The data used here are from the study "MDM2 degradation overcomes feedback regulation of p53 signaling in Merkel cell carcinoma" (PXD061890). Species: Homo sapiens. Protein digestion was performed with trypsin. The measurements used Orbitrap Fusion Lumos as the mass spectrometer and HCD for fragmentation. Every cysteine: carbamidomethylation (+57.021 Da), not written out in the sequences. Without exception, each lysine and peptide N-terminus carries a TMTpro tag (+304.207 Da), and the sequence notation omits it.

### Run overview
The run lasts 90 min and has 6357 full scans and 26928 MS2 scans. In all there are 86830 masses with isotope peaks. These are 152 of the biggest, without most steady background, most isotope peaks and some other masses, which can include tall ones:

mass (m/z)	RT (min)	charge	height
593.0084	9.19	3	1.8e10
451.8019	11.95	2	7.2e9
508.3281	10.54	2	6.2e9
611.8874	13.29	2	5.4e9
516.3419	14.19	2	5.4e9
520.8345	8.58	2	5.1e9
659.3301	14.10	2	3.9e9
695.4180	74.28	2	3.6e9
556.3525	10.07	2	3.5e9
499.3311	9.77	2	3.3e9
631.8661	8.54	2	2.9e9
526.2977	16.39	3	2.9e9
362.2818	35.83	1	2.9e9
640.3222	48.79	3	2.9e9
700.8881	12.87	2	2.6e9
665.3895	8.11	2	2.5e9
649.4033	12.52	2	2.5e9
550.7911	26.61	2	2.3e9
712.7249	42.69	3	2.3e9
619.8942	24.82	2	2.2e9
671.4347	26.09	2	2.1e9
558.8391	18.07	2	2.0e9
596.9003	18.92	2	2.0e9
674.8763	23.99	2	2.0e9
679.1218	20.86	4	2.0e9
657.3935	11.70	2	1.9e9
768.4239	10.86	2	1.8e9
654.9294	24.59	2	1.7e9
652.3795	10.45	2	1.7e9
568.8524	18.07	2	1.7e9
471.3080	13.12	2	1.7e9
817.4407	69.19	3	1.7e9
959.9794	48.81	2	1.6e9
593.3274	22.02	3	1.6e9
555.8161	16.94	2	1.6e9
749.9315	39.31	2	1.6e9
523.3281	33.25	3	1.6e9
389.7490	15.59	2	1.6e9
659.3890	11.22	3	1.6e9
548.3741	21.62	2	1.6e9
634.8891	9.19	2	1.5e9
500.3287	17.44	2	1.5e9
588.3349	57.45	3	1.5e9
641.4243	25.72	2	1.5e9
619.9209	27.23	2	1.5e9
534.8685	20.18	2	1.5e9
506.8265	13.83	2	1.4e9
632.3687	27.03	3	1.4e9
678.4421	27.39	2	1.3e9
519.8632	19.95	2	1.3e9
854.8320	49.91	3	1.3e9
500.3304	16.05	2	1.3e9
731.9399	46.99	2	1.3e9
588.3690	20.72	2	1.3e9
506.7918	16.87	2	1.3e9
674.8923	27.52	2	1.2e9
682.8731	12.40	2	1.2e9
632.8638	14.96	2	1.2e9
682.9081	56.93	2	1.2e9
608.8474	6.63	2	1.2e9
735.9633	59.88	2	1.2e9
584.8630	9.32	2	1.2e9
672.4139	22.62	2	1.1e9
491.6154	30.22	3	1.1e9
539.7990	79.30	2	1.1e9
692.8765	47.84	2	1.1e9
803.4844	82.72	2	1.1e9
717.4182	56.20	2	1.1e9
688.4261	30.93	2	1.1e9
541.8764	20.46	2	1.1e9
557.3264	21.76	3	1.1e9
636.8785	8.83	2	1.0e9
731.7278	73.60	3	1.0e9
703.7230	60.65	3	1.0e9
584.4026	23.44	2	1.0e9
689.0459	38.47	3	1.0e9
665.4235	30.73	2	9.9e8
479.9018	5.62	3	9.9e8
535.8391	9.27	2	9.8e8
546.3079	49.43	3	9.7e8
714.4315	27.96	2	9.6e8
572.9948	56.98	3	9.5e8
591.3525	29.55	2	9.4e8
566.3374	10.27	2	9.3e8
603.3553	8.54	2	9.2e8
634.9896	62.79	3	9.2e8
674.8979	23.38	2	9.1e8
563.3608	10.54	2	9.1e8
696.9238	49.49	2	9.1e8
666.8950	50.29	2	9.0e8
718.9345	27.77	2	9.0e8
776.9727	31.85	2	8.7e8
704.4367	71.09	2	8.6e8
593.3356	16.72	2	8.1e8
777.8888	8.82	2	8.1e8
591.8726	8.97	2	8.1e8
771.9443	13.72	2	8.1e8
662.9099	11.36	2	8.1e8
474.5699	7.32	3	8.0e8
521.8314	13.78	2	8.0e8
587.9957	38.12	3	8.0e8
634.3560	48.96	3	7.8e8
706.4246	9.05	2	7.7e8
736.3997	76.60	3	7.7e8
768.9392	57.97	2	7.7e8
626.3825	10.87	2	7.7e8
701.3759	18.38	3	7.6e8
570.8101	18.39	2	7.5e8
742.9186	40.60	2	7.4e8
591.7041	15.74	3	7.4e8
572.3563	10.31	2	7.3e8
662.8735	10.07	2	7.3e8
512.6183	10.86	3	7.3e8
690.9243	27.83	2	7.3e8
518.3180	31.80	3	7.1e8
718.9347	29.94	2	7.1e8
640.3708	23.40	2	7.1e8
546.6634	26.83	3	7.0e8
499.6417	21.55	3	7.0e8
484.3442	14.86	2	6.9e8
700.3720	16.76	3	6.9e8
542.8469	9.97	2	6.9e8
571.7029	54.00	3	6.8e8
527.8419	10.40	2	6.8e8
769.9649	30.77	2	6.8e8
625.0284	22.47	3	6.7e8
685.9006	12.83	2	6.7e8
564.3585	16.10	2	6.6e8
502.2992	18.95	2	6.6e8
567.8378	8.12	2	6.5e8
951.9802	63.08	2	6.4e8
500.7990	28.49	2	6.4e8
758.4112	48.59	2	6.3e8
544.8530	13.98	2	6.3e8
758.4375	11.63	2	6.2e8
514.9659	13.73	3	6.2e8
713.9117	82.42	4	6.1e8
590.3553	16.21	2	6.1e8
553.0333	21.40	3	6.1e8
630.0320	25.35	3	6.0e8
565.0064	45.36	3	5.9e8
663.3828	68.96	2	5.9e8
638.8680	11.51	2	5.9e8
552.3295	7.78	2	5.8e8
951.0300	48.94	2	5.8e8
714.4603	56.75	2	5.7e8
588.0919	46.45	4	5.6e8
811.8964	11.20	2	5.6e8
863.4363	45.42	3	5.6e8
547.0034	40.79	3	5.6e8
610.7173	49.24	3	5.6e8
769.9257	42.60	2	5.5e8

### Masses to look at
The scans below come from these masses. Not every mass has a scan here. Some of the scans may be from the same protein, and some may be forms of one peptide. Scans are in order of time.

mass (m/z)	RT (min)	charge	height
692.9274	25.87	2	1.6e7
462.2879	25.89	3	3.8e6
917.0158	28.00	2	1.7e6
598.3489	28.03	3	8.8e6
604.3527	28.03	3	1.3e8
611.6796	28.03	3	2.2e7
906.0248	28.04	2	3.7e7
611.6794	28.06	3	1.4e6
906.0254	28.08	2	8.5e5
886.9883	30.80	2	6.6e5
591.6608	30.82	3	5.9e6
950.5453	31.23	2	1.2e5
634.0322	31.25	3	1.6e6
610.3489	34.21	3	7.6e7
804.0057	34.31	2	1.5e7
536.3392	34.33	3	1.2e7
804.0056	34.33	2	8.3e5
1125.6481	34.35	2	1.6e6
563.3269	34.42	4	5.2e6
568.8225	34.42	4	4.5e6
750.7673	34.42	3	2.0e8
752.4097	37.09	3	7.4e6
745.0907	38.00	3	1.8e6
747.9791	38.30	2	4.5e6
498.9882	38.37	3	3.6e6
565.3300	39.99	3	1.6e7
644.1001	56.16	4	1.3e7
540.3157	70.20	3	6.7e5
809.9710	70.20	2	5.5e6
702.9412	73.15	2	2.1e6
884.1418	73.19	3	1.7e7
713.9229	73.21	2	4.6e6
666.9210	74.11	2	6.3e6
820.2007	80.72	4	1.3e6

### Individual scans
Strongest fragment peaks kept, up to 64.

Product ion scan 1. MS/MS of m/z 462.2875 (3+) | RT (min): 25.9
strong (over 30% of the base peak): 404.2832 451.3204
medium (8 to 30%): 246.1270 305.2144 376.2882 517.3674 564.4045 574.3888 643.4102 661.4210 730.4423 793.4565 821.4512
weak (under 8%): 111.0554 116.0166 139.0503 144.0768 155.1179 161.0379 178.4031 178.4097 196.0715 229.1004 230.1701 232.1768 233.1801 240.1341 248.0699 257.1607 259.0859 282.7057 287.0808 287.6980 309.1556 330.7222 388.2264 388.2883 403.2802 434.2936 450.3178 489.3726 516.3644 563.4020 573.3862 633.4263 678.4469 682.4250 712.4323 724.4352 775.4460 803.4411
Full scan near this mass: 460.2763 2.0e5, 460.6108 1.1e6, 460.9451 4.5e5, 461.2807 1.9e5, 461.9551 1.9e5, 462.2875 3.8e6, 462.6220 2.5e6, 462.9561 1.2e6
Rank 1: VIGSCIK - firm, 99%
Protein: Actin-related protein 3 (ACTR3, P61158) (or a close relative)
What each peak is:
* 451.32 = y1
* 564.40 = y2
* 282.71 = y2^2+
* 724.44 = y3
* 404.28 = b1
* 517.37 = b2
* 574.39 = b3
* 661.42 = b4
* 821.45 = b5
* 434.29 = y1-NH3
* 793.46 = y4-H2O
* 643.41 = b4-H2O
* 803.44 = b5-H2O
* 376.29 = a1
* 489.37 = a2
* 633.43 = a4
* 248.07 = internal-SC
* 305.21 = cleaved tag

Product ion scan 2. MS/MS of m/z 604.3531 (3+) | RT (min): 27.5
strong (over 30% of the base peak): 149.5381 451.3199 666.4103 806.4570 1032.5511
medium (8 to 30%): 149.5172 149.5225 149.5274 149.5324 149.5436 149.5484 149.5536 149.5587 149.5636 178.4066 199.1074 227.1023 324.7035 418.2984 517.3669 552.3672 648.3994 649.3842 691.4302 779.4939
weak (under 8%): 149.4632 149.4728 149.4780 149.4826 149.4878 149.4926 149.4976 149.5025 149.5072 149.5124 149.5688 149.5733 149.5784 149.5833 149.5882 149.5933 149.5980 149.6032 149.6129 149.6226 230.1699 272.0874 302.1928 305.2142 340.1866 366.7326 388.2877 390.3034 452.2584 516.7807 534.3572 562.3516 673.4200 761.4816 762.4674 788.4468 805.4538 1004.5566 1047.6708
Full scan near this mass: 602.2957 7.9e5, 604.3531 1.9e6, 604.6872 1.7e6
Rank 1: LVSSDPEINTK - firm, 99%
Protein: Nuclear migration protein nudC (NUDC, Q9Y266)
What each peak is:
* 451.32 = y1
* 552.37 = y2
* 666.41 = y3
* 779.49 = y4
* 418.30 = b1
* 517.37 = b2
* 691.43 = b4
* 806.46 = b5
* 1032.55 = b7
* 534.36 = y2-H2O
* 648.40 = y3-H2O
* 649.38 = y3-NH3
* 324.70 = y3-H2O^2+
* 761.48 = y4-H2O
* 762.47 = y4-NH3
* 673.42 = b4-H2O
* 788.45 = b5-H2O
* 390.30 = a1
* 1004.56 = a7
* 199.11 = internal-PE-CO
* 227.10 = internal-PE
* 340.19 = internal-PEI
* 305.21 = cleaved tag

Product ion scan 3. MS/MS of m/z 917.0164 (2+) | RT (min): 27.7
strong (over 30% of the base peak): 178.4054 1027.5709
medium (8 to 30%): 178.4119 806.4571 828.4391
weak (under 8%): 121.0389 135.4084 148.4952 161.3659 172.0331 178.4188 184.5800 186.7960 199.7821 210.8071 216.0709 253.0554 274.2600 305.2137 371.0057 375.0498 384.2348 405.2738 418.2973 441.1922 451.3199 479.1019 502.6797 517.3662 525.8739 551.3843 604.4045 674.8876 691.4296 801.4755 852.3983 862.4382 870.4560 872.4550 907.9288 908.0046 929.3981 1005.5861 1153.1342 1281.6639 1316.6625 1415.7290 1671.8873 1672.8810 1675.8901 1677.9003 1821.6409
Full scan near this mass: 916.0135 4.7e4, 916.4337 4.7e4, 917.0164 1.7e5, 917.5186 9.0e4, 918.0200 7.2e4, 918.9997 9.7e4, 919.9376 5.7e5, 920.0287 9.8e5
Relative to scan 2, the neutral mass is about 21.98 Da heavier. Recurring here: that scan's b1, b2, b4, b5 and y1.
Rank 1: LVSSDPEINTK + a sodium ion in place of a proton (+21.982 Da) (site open) - good, 90%
Protein: Nuclear migration protein nudC (NUDC, Q9Y266)
What each peak is:
* 451.32 = y1
* 1027.57 = y6
* 1316.66 = y9
* 1415.73 = y10
* 418.30 = b1
* 517.37 = b2
* 604.40 = b3
* 691.43 = b4
* 806.46 = b5
* 1281.66 = b9
* 908.00 = precursor-H2O^2+
* 305.21 = cleaved tag

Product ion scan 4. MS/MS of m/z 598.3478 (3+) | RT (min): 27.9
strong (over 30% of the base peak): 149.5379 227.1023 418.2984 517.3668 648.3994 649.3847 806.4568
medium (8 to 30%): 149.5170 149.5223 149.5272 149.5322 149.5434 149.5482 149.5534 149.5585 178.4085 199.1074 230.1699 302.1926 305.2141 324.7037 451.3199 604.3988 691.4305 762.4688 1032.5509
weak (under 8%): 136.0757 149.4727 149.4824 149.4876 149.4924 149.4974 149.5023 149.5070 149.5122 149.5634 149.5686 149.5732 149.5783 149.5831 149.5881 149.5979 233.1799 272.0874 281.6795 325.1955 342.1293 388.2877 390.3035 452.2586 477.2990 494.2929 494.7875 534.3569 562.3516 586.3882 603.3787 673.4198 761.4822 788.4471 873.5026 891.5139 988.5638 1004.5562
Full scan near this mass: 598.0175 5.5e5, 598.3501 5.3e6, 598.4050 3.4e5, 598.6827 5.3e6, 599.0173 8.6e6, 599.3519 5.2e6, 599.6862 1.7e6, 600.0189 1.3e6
Relative to scan 2, the neutral mass is about 18.02 Da lighter. The peaks in common include scan 2's b1, b2, b4, b5, b7 and y1. Shifted by that mass: that scan's y2 to 534.36, y3 to 648.40, y4 to 761.48.
Rank 1: LVSSDPEINT(-h2o)K - good, 90%
Protein: Nuclear migration protein nudC (NUDC, Q9Y266)
What each peak is:
* 451.32 = y1
* 534.36 = y2
* 648.40 = y3
* 324.70 = y3^2+
* 761.48 = y4
* 494.29 = y6^2+
* 418.30 = b1
* 517.37 = b2
* 604.40 = b3
* 691.43 = b4
* 806.46 = b5
* 1032.55 = b7
* 873.50 = y5-NH3
* 586.39 = b3-H2O
* 673.42 = b4-H2O
* 788.45 = b5-H2O
* 390.30 = a1
* 1004.56 = a7
* 199.11 = internal-PE-CO
* 227.10 = internal-PE
* 342.13 = internal-DPE
* 305.21 = cleaved tag

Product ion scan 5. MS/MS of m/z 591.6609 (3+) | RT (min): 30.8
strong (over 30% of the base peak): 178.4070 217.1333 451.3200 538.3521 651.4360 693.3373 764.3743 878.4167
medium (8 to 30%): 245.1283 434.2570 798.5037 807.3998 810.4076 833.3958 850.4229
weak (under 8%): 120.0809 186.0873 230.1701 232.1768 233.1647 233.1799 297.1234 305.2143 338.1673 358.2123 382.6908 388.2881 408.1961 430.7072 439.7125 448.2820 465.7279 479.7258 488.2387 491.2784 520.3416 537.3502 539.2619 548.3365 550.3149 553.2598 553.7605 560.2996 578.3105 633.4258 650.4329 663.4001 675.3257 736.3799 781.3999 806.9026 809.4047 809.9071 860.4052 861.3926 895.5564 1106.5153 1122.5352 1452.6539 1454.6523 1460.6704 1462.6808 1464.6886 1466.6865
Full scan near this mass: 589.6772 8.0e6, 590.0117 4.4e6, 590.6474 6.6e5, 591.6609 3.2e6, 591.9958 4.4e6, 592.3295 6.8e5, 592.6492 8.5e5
Rank 1: EGSDANPFLSK - firm, 99%
Protein: Histone-lysine N-methyltransferase, H3 lysine-79 specific (DOT1L, Q8TEK3)
What each peak is:
* 451.32 = y1
* 538.35 = y2
* 651.44 = y3
* 798.50 = y4
* 895.56 = y5
* 448.28 = y5^2+
* 434.26 = b1
* 491.28 = b2
* 578.31 = b3
* 693.34 = b4
* 764.37 = b5
* 878.42 = b6
* 1122.54 = b8
* 520.34 = y2-H2O
* 633.43 = y3-H2O
* 560.30 = b3-H2O
* 675.33 = b4-H2O
* 860.41 = b6-H2O
* 861.39 = b6-NH3
* 550.31 = a3
* 736.38 = a5
* 850.42 = a6
* 186.09 = internal-AN
* 217.13 = internal-PF-CO
* 245.13 = internal-PF
* 358.21 = internal-PFL
* 120.08 = F immonium
* 305.21 = cleaved tag

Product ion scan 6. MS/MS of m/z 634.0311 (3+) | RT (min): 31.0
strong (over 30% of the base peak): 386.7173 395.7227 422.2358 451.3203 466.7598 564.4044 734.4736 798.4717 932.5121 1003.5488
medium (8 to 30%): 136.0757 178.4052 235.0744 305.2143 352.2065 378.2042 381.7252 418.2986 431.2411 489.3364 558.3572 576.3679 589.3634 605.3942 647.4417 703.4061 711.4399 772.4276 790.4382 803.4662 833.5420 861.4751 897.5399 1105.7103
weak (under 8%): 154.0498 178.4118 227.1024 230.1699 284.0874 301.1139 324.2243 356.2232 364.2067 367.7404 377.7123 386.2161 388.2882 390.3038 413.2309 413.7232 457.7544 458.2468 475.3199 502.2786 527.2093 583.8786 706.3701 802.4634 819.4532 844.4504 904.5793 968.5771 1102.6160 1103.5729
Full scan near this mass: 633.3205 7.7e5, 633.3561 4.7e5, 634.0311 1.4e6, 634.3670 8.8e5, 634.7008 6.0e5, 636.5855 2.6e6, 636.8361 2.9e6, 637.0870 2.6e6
Rank 1: IGNNSAAAVSM(ox)LK - firm, 99%
Protein: Proteasome subunit alpha type-4 (PSMA4, P25789)
What each peak is:
* 451.32 = y1
* 564.40 = y2
* 711.44 = y3
* 356.22 = y3^2+
* 798.47 = y4
* 897.54 = y5
* 968.58 = y6
* 418.30 = b1
* 475.32 = b2
* 589.36 = b3
* 703.41 = b4
* 790.44 = b5
* 861.48 = b6
* 932.51 = b7
* 1003.55 = b8
* 1102.62 = b9
* 647.44 = y3-CH4SO
* 324.22 = y3-CH4SO^2+
* 734.47 = y4-CH4SO
* 833.54 = y5-CH4SO
* 904.58 = y6-CH4SO
* 772.43 = b5-H2O
* 844.45 = b6-NH3
* 390.30 = a1
* 305.21 = cleaved tag

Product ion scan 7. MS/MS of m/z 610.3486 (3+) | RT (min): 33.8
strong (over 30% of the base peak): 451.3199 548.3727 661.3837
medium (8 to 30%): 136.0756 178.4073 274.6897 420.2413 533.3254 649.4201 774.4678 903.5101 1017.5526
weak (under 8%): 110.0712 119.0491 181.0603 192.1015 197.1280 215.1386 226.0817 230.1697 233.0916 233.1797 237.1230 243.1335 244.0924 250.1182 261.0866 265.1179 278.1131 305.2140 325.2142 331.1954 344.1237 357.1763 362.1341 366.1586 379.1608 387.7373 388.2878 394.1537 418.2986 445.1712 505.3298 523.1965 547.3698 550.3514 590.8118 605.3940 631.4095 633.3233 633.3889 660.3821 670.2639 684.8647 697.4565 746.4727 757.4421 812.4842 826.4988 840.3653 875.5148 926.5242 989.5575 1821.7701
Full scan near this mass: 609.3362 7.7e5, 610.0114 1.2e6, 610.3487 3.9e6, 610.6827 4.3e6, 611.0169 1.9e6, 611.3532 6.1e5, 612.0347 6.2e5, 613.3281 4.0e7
Rank 1: DIQLENYTPK - firm, 99%
Protein: UL16-binding protein 2 (ULBP2, Q9BZM5) (or a close relative)
What each peak is:
* 451.32 = y1
* 548.37 = y2
* 274.69 = y2^2+
* 649.42 = y3
* 325.21 = y3^2+
* 812.48 = y4
* 926.52 = y5
* 420.24 = b1
* 533.33 = b2
* 661.38 = b3
* 774.47 = b4
* 903.51 = b5
* 1017.55 = b6
* 631.41 = y3-H2O
* 757.44 = b4-NH3
* 505.33 = a2
* 633.39 = a3
* 746.47 = a4
* 875.51 = a5
* 989.56 = a6
* 215.14 = internal-LE-CO
* 226.08 = internal-EN-H2O
* 237.12 = internal-YT-CO
* 243.13 = internal-LE
* 244.09 = internal-EN
* 250.12 = internal-NY-CO
* 265.12 = internal-YT
* 278.11 = internal-NY
* 357.18 = internal-LEN
* 379.16 = internal-NYT
* 136.08 = Y immonium
* 305.21 = cleaved tag

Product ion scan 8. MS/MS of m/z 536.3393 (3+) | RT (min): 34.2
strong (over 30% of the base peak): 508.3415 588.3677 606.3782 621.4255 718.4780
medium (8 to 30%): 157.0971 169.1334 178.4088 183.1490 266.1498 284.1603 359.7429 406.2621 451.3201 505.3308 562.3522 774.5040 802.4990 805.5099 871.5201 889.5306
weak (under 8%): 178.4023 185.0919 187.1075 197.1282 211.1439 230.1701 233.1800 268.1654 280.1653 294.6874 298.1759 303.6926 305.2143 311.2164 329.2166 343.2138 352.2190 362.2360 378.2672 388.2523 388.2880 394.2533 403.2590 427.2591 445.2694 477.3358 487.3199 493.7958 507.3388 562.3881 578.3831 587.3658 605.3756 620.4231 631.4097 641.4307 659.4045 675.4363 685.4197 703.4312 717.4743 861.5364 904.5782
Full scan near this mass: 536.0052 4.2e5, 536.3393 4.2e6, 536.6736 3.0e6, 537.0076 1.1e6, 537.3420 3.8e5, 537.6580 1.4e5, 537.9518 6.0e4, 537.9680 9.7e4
Rank 1: TVTPVSPLGK - firm, 99%
Protein: UL16-binding protein 2 (ULBP2, Q9BZM5) (or a close relative)
What each peak is:
* 451.32 = y1
* 508.34 = y2
* 621.43 = y3
* 311.22 = y3^2+
* 718.48 = y4
* 359.74 = y4^2+
* 805.51 = y5
* 403.26 = y5^2+
* 904.58 = y6
* 406.26 = b1
* 505.33 = b2
* 606.38 = b3
* 703.43 = b4
* 802.50 = b5
* 889.53 = b6
* 394.25 = y5-H2O^2+
* 487.32 = b2-H2O
* 588.37 = b3-H2O
* 685.42 = b4-H2O
* 871.52 = b6-H2O
* 378.27 = a1
* 477.34 = a2
* 578.38 = a3
* 675.44 = a4
* 774.50 = a5
* 861.54 = a6
* 157.10 = internal-SP-CO
* 169.13 = internal-PV-CO
* 183.15 = internal-PL-CO
* 185.09 = internal-SP
* 187.11 = internal-VS
* 197.13 = internal-PV
* 211.14 = internal-PL
* 266.15 = internal-PVS-H2O
* 268.17 = internal-PLG
* 280.17 = internal-VTP-H2O
* 284.16 = internal-PVS
* 298.18 = internal-VTP
* 305.21 = cleaved tag

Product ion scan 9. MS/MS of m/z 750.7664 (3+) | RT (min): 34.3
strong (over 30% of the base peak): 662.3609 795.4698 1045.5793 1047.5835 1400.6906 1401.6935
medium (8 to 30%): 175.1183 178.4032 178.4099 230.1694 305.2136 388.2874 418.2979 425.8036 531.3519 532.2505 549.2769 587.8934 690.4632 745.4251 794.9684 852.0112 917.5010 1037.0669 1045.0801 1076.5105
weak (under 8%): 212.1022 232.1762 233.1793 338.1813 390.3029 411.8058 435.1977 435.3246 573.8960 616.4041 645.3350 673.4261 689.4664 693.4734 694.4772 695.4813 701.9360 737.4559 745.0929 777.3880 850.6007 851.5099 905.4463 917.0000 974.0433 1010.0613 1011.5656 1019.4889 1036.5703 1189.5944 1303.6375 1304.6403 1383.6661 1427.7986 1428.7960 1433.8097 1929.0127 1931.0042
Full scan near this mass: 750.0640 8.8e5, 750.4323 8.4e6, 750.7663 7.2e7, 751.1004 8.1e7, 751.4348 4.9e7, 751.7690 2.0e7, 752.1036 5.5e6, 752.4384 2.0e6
Rank 1: LKPNLGNGADLPNYR - firm, 99%
Protein: Nuclear migration protein nudC (NUDC, Q9Y266)
What each peak is:
* 175.12 = y1
* 338.18 = y2
* 549.28 = y4
* 662.36 = y5
* 777.39 = y6
* 905.45 = y8
* 1019.49 = y9
* 1076.51 = y10
* 1189.59 = y11
* 1303.64 = y12
* 1400.69 = y13
* 917.00 = y14^2+
* 418.30 = b1
* 850.60 = b2
* 425.80 = b2^2+
* 531.35 = b4^2+
* 587.89 = b5^2+
* 616.40 = b6^2+
* 673.43 = b7^2+
* 701.94 = b8^2+
* 737.46 = b9^2+
* 794.97 = b10^2+
* 851.51 = b11^2+
* 435.20 = y3-NH3
* 532.25 = y4-NH3
* 645.34 = y5-NH3
* 1383.67 = y13-NH3
* 390.30 = a1
* 745.09 = precursor-NH3^3+
* 212.10 = internal-PN
* 305.21 = cleaved tag
* 795.47 = b10^2+ M+1
* 852.01 = b11^2+ M+1
* 917.50 = y14^2+ M+1
* 1304.64 = y12 M+1
* 1401.69 = y13 M+1

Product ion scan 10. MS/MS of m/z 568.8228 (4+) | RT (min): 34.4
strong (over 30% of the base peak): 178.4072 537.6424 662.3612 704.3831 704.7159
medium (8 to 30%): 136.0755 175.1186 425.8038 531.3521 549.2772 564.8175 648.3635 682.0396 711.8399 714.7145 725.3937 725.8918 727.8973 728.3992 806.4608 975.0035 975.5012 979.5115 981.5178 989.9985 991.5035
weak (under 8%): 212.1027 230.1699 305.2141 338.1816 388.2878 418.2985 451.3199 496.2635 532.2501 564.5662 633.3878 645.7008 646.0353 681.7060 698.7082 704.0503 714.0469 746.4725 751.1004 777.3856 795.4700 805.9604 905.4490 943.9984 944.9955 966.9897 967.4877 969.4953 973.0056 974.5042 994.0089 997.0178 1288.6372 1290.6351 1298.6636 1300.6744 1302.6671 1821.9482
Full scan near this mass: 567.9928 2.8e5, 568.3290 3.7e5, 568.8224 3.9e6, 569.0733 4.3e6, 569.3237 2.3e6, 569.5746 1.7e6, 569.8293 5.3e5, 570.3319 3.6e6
Rank 1: not identified

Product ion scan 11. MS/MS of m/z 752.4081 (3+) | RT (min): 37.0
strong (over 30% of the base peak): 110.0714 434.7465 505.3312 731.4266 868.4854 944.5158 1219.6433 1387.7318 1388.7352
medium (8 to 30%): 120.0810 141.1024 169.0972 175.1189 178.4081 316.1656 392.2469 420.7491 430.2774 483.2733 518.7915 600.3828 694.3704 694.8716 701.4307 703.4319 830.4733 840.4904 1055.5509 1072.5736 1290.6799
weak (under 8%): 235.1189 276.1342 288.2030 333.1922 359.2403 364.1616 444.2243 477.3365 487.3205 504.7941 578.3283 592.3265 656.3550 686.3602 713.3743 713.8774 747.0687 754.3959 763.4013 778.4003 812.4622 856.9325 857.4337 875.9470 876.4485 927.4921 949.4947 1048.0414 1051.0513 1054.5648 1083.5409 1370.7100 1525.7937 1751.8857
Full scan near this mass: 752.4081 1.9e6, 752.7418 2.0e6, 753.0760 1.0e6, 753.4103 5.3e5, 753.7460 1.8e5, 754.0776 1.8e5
Rank 1: SLPEHPAFQNETGIAALR - firm, 99%
Protein: TBC1 domain family member 8 (TBC1D8, O95759)
What each peak is:
* 175.12 = y1
* 288.20 = y2
* 359.24 = y3
* 430.28 = y4
* 600.38 = y6
* 701.43 = y7
* 830.47 = y8
* 944.52 = y9
* 1072.57 = y10
* 1219.64 = y11
* 1290.68 = y12
* 1387.73 = y13
* 694.37 = y13^2+
* 875.95 = y16^2+
* 392.25 = b1
* 505.33 = b2
* 731.43 = b4
* 868.49 = b5
* 434.75 = b5^2+
* 483.27 = b6^2+
* 518.79 = b7^2+
* 592.33 = b8^2+
* 656.36 = b9^2+
* 713.37 = b10^2+
* 856.93 = b13^2+
* 812.46 = y8-H2O
* 927.49 = y9-NH3
* 1054.56 = y10-H2O
* 1055.55 = y10-NH3
* 1370.71 = y13-NH3
* 487.32 = b2-H2O
* 477.34 = a2
* 703.43 = a4
* 840.49 = a5
* 141.10 = internal-PA-CO
* 169.10 = internal-PA
* 235.12 = internal-HP
* 276.13 = internal-FQ
* 316.17 = internal-PAF
* 364.16 = internal-PEH
* 444.22 = internal-PAFQ
* 110.07 = H immonium
* 120.08 = F immonium
* 694.87 = y13^2+ M+1
* 713.88 = b10^2+ M+1
* 857.43 = b13^2+ M+1
* 1388.74 = y13 M+1

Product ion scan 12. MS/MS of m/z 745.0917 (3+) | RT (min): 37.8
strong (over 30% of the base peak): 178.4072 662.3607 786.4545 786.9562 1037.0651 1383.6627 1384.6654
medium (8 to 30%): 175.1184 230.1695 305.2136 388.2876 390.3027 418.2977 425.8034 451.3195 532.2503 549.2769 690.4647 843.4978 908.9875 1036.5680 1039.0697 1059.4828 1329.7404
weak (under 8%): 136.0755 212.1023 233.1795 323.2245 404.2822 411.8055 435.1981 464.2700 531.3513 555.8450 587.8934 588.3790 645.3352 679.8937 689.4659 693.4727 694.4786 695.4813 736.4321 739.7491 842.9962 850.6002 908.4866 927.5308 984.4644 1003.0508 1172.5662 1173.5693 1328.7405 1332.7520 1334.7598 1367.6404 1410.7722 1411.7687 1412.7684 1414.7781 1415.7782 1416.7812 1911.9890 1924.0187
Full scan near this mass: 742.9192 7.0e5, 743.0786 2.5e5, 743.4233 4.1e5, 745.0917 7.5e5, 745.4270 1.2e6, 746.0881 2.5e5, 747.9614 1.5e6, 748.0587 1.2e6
Compared with scan 9, this peptide measures about 17.02 Da lighter. The peaks in common include that scan's b1, b2, b2^2+, b4^2+, b5^2+, y1, y4 and y5. Shifted by that mass, divided by the ion's charge: scan 9's b10^2+ to 786.45, b11^2+ to 843.00, y10 to 1059.48, y11 to 1172.57, y13 to 1383.66.
Rank 1: LKPNLGN(-nh3)GADLPNYR - fair, 70%
Protein: Nuclear migration protein nudC (NUDC, Q9Y266), if the peptide is right
What each peak is:
* 175.12 = y1
* 549.28 = y4
* 662.36 = y5
* 1059.48 = y10
* 1172.57 = y11
* 1383.66 = y13
* 908.49 = y14^2+
* 418.30 = b1
* 850.60 = b2
* 425.80 = b2^2+
* 531.35 = b4^2+
* 587.89 = b5^2+
* 786.45 = b10^2+
* 843.00 = b11^2+
* 435.20 = y3-NH3
* 532.25 = y4-NH3
* 645.34 = y5-NH3
* 390.30 = a1
* 212.10 = internal-PN
* 136.08 = Y immonium
* 305.21 = cleaved tag
* 786.96 = b10^2+ M+1
* 843.50 = b11^2+ M+1
* 1173.57 = y11 M+1
* 1384.67 = y13 M+1

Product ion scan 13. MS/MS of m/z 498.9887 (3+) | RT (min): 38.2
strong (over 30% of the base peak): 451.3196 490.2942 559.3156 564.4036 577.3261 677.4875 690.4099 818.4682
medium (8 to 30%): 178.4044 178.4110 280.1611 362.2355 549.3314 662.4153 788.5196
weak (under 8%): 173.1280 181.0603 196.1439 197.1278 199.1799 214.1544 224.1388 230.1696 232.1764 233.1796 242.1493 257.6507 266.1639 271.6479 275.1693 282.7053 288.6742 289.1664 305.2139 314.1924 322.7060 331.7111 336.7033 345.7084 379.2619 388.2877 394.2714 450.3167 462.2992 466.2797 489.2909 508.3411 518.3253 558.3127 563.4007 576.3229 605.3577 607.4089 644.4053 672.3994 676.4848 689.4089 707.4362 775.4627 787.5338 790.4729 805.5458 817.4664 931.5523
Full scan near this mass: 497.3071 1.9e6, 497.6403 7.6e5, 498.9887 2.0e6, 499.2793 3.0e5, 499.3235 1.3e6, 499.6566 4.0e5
Rank 1: GQSLQLLK - firm, 99%
Protein: Histone-lysine N-methyltransferase, H3 lysine-79 specific (DOT1L, Q8TEK3)
What each peak is:
* 451.32 = y1
* 564.40 = y2
* 282.71 = y2^2+
* 677.49 = y3
* 805.55 = y4
* 362.24 = b1
* 490.29 = b2
* 577.33 = b3
* 690.41 = b4
* 818.47 = b5
* 931.55 = b6
* 787.53 = y4-H2O
* 788.52 = y4-NH3
* 559.32 = b3-H2O
* 672.40 = b4-H2O
* 462.30 = a2
* 549.33 = a3
* 662.42 = a4
* 790.47 = a5
* 214.15 = internal-LQ-CO
* 242.15 = internal-LQ
* 305.21 = cleaved tag

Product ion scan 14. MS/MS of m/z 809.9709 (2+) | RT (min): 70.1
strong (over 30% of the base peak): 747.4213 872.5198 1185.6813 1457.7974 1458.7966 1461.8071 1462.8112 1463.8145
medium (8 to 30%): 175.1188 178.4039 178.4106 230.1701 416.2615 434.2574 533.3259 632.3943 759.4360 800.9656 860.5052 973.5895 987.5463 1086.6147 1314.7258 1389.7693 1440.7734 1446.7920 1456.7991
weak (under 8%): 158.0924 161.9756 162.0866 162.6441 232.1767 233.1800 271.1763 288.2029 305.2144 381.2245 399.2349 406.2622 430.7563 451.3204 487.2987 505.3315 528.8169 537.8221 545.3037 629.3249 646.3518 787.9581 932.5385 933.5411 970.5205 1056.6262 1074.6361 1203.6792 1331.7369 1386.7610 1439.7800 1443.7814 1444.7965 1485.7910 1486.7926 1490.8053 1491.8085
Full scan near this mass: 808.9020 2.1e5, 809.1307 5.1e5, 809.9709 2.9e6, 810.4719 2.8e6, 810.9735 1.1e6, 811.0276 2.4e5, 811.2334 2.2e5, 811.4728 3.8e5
Rank 1: EVVDILTEQLR - firm, 99%
Protein: UL16-binding protein 2 (ULBP2, Q9BZM5)
What each peak is:
* 175.12 = y1
* 288.20 = y2
* 416.26 = y3
* 545.30 = y4
* 646.35 = y5
* 759.44 = y6
* 872.52 = y7
* 987.55 = y8
* 1086.61 = y9
* 1185.68 = y10
* 434.26 = b1
* 533.33 = b2
* 632.39 = b3
* 747.42 = b4
* 860.51 = b5
* 973.59 = b6
* 1074.64 = b7
* 1203.68 = b8
* 1331.74 = b9
* 158.09 = y1-NH3
* 271.18 = y2-NH3
* 399.23 = y3-NH3
* 629.32 = y5-NH3
* 970.52 = y8-NH3
* 1056.63 = b7-H2O
* 406.26 = a1
* 505.33 = a2
* 800.97 = precursor-H2O^2+
* 305.21 = cleaved tag

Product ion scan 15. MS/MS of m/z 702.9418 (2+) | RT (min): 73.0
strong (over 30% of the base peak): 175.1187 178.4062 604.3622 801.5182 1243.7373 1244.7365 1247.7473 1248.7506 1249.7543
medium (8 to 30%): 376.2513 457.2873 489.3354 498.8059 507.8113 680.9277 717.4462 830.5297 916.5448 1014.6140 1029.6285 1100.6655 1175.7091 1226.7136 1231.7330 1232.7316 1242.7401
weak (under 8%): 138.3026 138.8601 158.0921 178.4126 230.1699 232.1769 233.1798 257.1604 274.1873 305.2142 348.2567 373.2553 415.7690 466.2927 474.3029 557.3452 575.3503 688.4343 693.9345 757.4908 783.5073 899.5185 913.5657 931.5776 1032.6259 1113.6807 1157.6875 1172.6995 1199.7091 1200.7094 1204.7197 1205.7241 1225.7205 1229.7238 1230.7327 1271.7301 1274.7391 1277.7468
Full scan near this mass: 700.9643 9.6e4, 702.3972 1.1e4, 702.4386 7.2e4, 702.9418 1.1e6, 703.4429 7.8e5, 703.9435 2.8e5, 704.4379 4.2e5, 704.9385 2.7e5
Rank 1: AIDILTTVVR - firm, 99%
Protein: Importin-9 (IPO9, Q96P70)
What each peak is:
* 175.12 = y1
* 274.19 = y2
* 373.26 = y3
* 474.30 = y4
* 575.35 = y5
* 688.43 = y6
* 801.52 = y7
* 916.54 = y8
* 1029.63 = y9
* 376.25 = b1
* 489.34 = b2
* 604.36 = b3
* 717.45 = b4
* 830.53 = b5
* 931.58 = b6
* 1032.63 = b7
* 158.09 = y1-NH3
* 257.16 = y2-NH3
* 557.35 = y5-H2O
* 783.51 = y7-H2O
* 899.52 = y8-NH3
* 913.57 = b6-H2O
* 1014.61 = b7-H2O
* 1113.68 = b8-H2O
* 348.26 = a1
* 693.93 = precursor-H2O^2+
* 305.21 = cleaved tag

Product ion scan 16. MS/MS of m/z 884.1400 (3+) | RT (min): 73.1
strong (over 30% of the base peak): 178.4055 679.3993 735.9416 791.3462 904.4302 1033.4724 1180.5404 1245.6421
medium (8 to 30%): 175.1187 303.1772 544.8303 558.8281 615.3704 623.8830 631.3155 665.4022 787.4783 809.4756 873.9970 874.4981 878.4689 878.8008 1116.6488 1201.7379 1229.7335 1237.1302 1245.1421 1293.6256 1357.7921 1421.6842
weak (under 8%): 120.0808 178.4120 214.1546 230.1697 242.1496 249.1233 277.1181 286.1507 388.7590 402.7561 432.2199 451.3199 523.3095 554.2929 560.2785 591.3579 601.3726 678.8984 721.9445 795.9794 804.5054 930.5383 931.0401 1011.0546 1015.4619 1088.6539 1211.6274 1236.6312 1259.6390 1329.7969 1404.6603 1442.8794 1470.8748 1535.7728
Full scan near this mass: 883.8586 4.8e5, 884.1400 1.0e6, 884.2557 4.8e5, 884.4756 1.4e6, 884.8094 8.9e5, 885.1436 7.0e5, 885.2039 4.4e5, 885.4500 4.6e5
Rank 1: FRPVPGSALQIFELCAQEQR - firm, 99%
Protein: eEF1A lysine and N-terminal methyltransferase (METTL13, Q8N6R0)
What each peak is:
* 175.12 = y1
* 303.18 = y2
* 432.22 = y3
* 560.28 = y4
* 631.32 = y5
* 791.35 = y6
* 904.43 = y7
* 1033.47 = y8
* 1180.54 = y9
* 1293.63 = y10
* 1421.68 = y11
* 804.51 = b4
* 402.76 = b4^2+
* 523.31 = b7^2+
* 1116.65 = b8
* 558.83 = b8^2+
* 1229.73 = b9
* 615.37 = b9^2+
* 1357.79 = b10
* 679.40 = b10^2+
* 1470.87 = b11
* 735.94 = b11^2+
* 809.48 = b12^2+
* 874.00 = b13^2+
* 930.54 = b14^2+
* 286.15 = y2-NH3
* 1015.46 = y8-H2O
* 1404.66 = y11-NH3
* 591.36 = b2-NH3
* 787.48 = b4-NH3
* 1088.65 = a8
* 1201.74 = a9
* 1329.80 = a10
* 1442.88 = a11
* 878.47 = precursor-NH3^3+
* 214.15 = internal-LQ-CO
* 242.15 = internal-LQ
* 249.12 = internal-FE-CO
* 277.12 = internal-FE
* 554.29 = internal-PGSALQ
* 120.08 = F immonium
* 874.50 = b13^2+ M+1
* 878.80 = precursor-NH3^3+ M+1
* 931.04 = b14^2+ M+1

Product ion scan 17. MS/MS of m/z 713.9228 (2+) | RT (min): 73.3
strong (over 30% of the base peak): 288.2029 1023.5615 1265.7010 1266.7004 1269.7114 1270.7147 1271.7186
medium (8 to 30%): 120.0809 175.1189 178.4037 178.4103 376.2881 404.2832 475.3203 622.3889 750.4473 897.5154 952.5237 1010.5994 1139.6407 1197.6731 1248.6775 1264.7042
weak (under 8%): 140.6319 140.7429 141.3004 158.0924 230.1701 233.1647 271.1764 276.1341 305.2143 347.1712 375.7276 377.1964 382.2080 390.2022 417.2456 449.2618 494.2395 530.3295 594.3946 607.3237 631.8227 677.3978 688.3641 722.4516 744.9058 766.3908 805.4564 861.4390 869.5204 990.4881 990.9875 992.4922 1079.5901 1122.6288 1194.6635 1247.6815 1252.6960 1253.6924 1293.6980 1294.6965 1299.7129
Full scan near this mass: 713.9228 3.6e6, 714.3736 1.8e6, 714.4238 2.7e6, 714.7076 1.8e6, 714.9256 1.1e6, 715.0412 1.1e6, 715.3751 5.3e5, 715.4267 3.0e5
Rank 1: VAFQFIELR - firm, 99%
Protein: TBC1 domain family member 8 (TBC1D8, O95759)
What each peak is:
* 175.12 = y1
* 288.20 = y2
* 417.25 = y3
* 530.33 = y4
* 677.40 = y5
* 805.46 = y6
* 952.52 = y7
* 1023.56 = y8
* 404.28 = b1
* 475.32 = b2
* 622.39 = b3
* 750.45 = b4
* 897.52 = b5
* 1010.60 = b6
* 1139.64 = b7
* 158.09 = y1-NH3
* 271.18 = y2-NH3
* 376.29 = a1
* 594.39 = a3
* 722.45 = a4
* 869.52 = a5
* 347.17 = internal-AFQ
* 390.20 = internal-FIE
* 494.24 = internal-AFQF
* 120.08 = F immonium
* 305.21 = cleaved tag

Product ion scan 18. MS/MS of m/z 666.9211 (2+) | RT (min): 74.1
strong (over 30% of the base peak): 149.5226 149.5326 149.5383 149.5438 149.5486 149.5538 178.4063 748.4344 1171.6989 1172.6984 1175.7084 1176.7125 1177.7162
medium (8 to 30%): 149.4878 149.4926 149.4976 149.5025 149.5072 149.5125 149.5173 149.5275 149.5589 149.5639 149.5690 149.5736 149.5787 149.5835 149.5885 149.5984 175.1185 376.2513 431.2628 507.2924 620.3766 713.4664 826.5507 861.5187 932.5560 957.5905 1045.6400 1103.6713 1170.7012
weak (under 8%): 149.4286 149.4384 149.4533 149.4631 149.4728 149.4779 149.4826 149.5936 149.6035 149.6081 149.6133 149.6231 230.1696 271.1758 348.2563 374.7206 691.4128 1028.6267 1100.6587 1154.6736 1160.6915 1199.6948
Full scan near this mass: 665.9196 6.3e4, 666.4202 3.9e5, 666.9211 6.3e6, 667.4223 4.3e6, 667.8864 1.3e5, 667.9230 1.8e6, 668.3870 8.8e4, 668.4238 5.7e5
Rank 1: AMIAGLALLR - firm, 99%
Protein: eEF1A lysine and N-terminal methyltransferase (METTL13, Q8N6R0)
What each peak is:
* 175.12 = y1
* 713.47 = y7
* 826.55 = y8
* 957.59 = y9
* 376.25 = b1
* 507.29 = b2
* 620.38 = b3
* 691.41 = b4
* 748.43 = b5
* 861.52 = b6
* 932.56 = b7
* 1045.64 = b8
* 271.18 = y2-NH3
* 348.26 = a1

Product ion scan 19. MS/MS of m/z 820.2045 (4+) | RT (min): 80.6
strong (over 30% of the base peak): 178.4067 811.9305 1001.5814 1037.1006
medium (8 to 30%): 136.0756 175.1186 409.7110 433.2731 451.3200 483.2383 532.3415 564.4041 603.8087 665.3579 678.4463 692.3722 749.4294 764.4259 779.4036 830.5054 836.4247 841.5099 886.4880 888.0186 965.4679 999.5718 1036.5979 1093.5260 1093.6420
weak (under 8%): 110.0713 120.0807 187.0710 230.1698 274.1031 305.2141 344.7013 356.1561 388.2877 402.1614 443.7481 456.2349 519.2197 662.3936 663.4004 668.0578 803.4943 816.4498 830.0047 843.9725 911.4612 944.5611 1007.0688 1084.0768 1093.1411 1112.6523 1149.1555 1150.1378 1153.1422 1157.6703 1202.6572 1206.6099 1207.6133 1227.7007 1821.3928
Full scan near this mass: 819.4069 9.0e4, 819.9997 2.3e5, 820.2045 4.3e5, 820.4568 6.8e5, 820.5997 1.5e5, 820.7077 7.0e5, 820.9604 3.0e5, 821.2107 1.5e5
Rank 1: QVCSGEQLANLDKNILHSFVQLR - firm, 99%
Protein: Exocyst complex component 5 (EXOC5, O00471)
What each peak is:
* 175.12 = y1
* 662.39 = y5
* 749.43 = y6
* 886.49 = y7
* 443.75 = y7^2+
* 999.57 = y8
* 1112.65 = y9
* 830.00 = y11^2+
* 1036.60 = y15^2+
* 1093.14 = y16^2+
* 433.27 = b1
* 532.34 = b2
* 692.37 = b3
* 779.40 = b4
* 836.42 = b5
* 965.47 = b6
* 1093.53 = b7
* 1206.61 = b8
* 274.10 = internal-SGE
* 402.16 = internal-SGEQ
* 110.07 = H immonium
* 120.08 = F immonium
* 305.21 = cleaved tag
* 830.51 = y11^2+ M+1
* 1037.10 = y15^2+ M+1
* 1207.61 = b8 M+1

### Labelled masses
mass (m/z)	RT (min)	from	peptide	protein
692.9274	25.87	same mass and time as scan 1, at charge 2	VIGSCIK	ACTR3 (or a close relative)
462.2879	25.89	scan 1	VIGSCIK	ACTR3 (or a close relative)
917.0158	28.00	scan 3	LVSSDPEINTK plus a sodium ion in place of a proton (+21.982 Da), site not determined	NUDC
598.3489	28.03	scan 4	LVSSDPEINT(-h2o)K	NUDC
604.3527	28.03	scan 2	LVSSDPEINTK	NUDC
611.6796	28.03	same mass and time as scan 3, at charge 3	LVSSDPEINTK with a sodium ion in place of a proton (+21.982 Da); the site is not settled	NUDC
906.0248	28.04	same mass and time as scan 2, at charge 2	LVSSDPEINTK	NUDC
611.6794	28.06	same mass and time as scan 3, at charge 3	LVSSDPEINTK and a sodium ion in place of a proton (+21.982 Da), position not fixed by the fragments	NUDC
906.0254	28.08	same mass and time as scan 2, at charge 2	LVSSDPEINTK	NUDC
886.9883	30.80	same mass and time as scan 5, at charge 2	EGSDANPFLSK	DOT1L
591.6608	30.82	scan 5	EGSDANPFLSK	DOT1L
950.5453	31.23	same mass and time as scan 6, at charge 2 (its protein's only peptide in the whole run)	IGNNSAAAVSM(ox)LK	PSMA4 (rests on one peptide)
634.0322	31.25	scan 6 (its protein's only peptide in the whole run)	IGNNSAAAVSM(ox)LK	PSMA4 (rests on one peptide)
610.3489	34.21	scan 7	DIQLENYTPK	ULBP2 (or a close relative)
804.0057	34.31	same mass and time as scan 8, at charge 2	TVTPVSPLGK	ULBP2 (or a close relative)
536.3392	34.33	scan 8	TVTPVSPLGK	ULBP2 (or a close relative)
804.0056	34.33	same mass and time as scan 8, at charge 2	TVTPVSPLGK	ULBP2 (or a close relative)
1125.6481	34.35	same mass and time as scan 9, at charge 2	LKPNLGNGADLPNYR	NUDC
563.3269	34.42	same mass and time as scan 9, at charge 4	LKPNLGNGADLPNYR	NUDC
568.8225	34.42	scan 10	unlabelled	-
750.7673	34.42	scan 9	LKPNLGNGADLPNYR	NUDC
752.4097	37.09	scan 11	SLPEHPAFQNETGIAALR	TBC1D8
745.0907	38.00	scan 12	LKPNLGN(-nh3)GADLPNYR (uncertain)	NUDC, if the peptide is right
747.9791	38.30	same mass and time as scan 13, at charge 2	GQSLQLLK	DOT1L
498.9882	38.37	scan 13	GQSLQLLK	DOT1L
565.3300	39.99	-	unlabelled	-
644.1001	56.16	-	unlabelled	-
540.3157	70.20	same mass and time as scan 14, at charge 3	EVVDILTEQLR	ULBP2
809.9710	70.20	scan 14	EVVDILTEQLR	ULBP2
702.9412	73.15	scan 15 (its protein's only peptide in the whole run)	AIDILTTVVR	IPO9 (rests on one peptide)
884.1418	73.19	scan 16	FRPVPGSALQIFELCAQEQR	METTL13
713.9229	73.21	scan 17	VAFQFIELR	TBC1D8
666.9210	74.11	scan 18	AMIAGLALLR	METTL13
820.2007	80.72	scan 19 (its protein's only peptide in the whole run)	QVCSGEQLANLDKNILHSFVQLR	EXOC5 (rests on one peptide)

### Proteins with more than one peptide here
- Scans 2, 3, 4 and 9: 2 peptides of Nuclear migration protein nudC (NUDC, Q9Y266). These scans cover residues 159-173 and 257-267 of its 331 residues. Scan 12 may belong here too.
- Scans 5 and 13: 2 peptides of Histone-lysine N-methyltransferase, H3 lysine-79 specific (DOT1L, Q8TEK3). These scans cover residues 594-601 and 1360-1370 of its 1537 residues.
- Scans 7, 8 and 14: 3 peptides of UL16-binding protein 2 (ULBP2, Q9BZM5). These scans cover residues 70-79 and 96-116 of its 246 residues. 2 of the peptides could also come from a close relative.
- Scans 11 and 17: 2 peptides of TBC1 domain family member 8 (TBC1D8, O95759). These scans cover residues 370-378 and 557-574 of its 1140 residues.
- Scans 16 and 18: 2 peptides of eEF1A lysine and N-terminal methyltransferase (METTL13, Q8N6R0). These scans cover residues 212-231 and 476-485 of its 699 residues.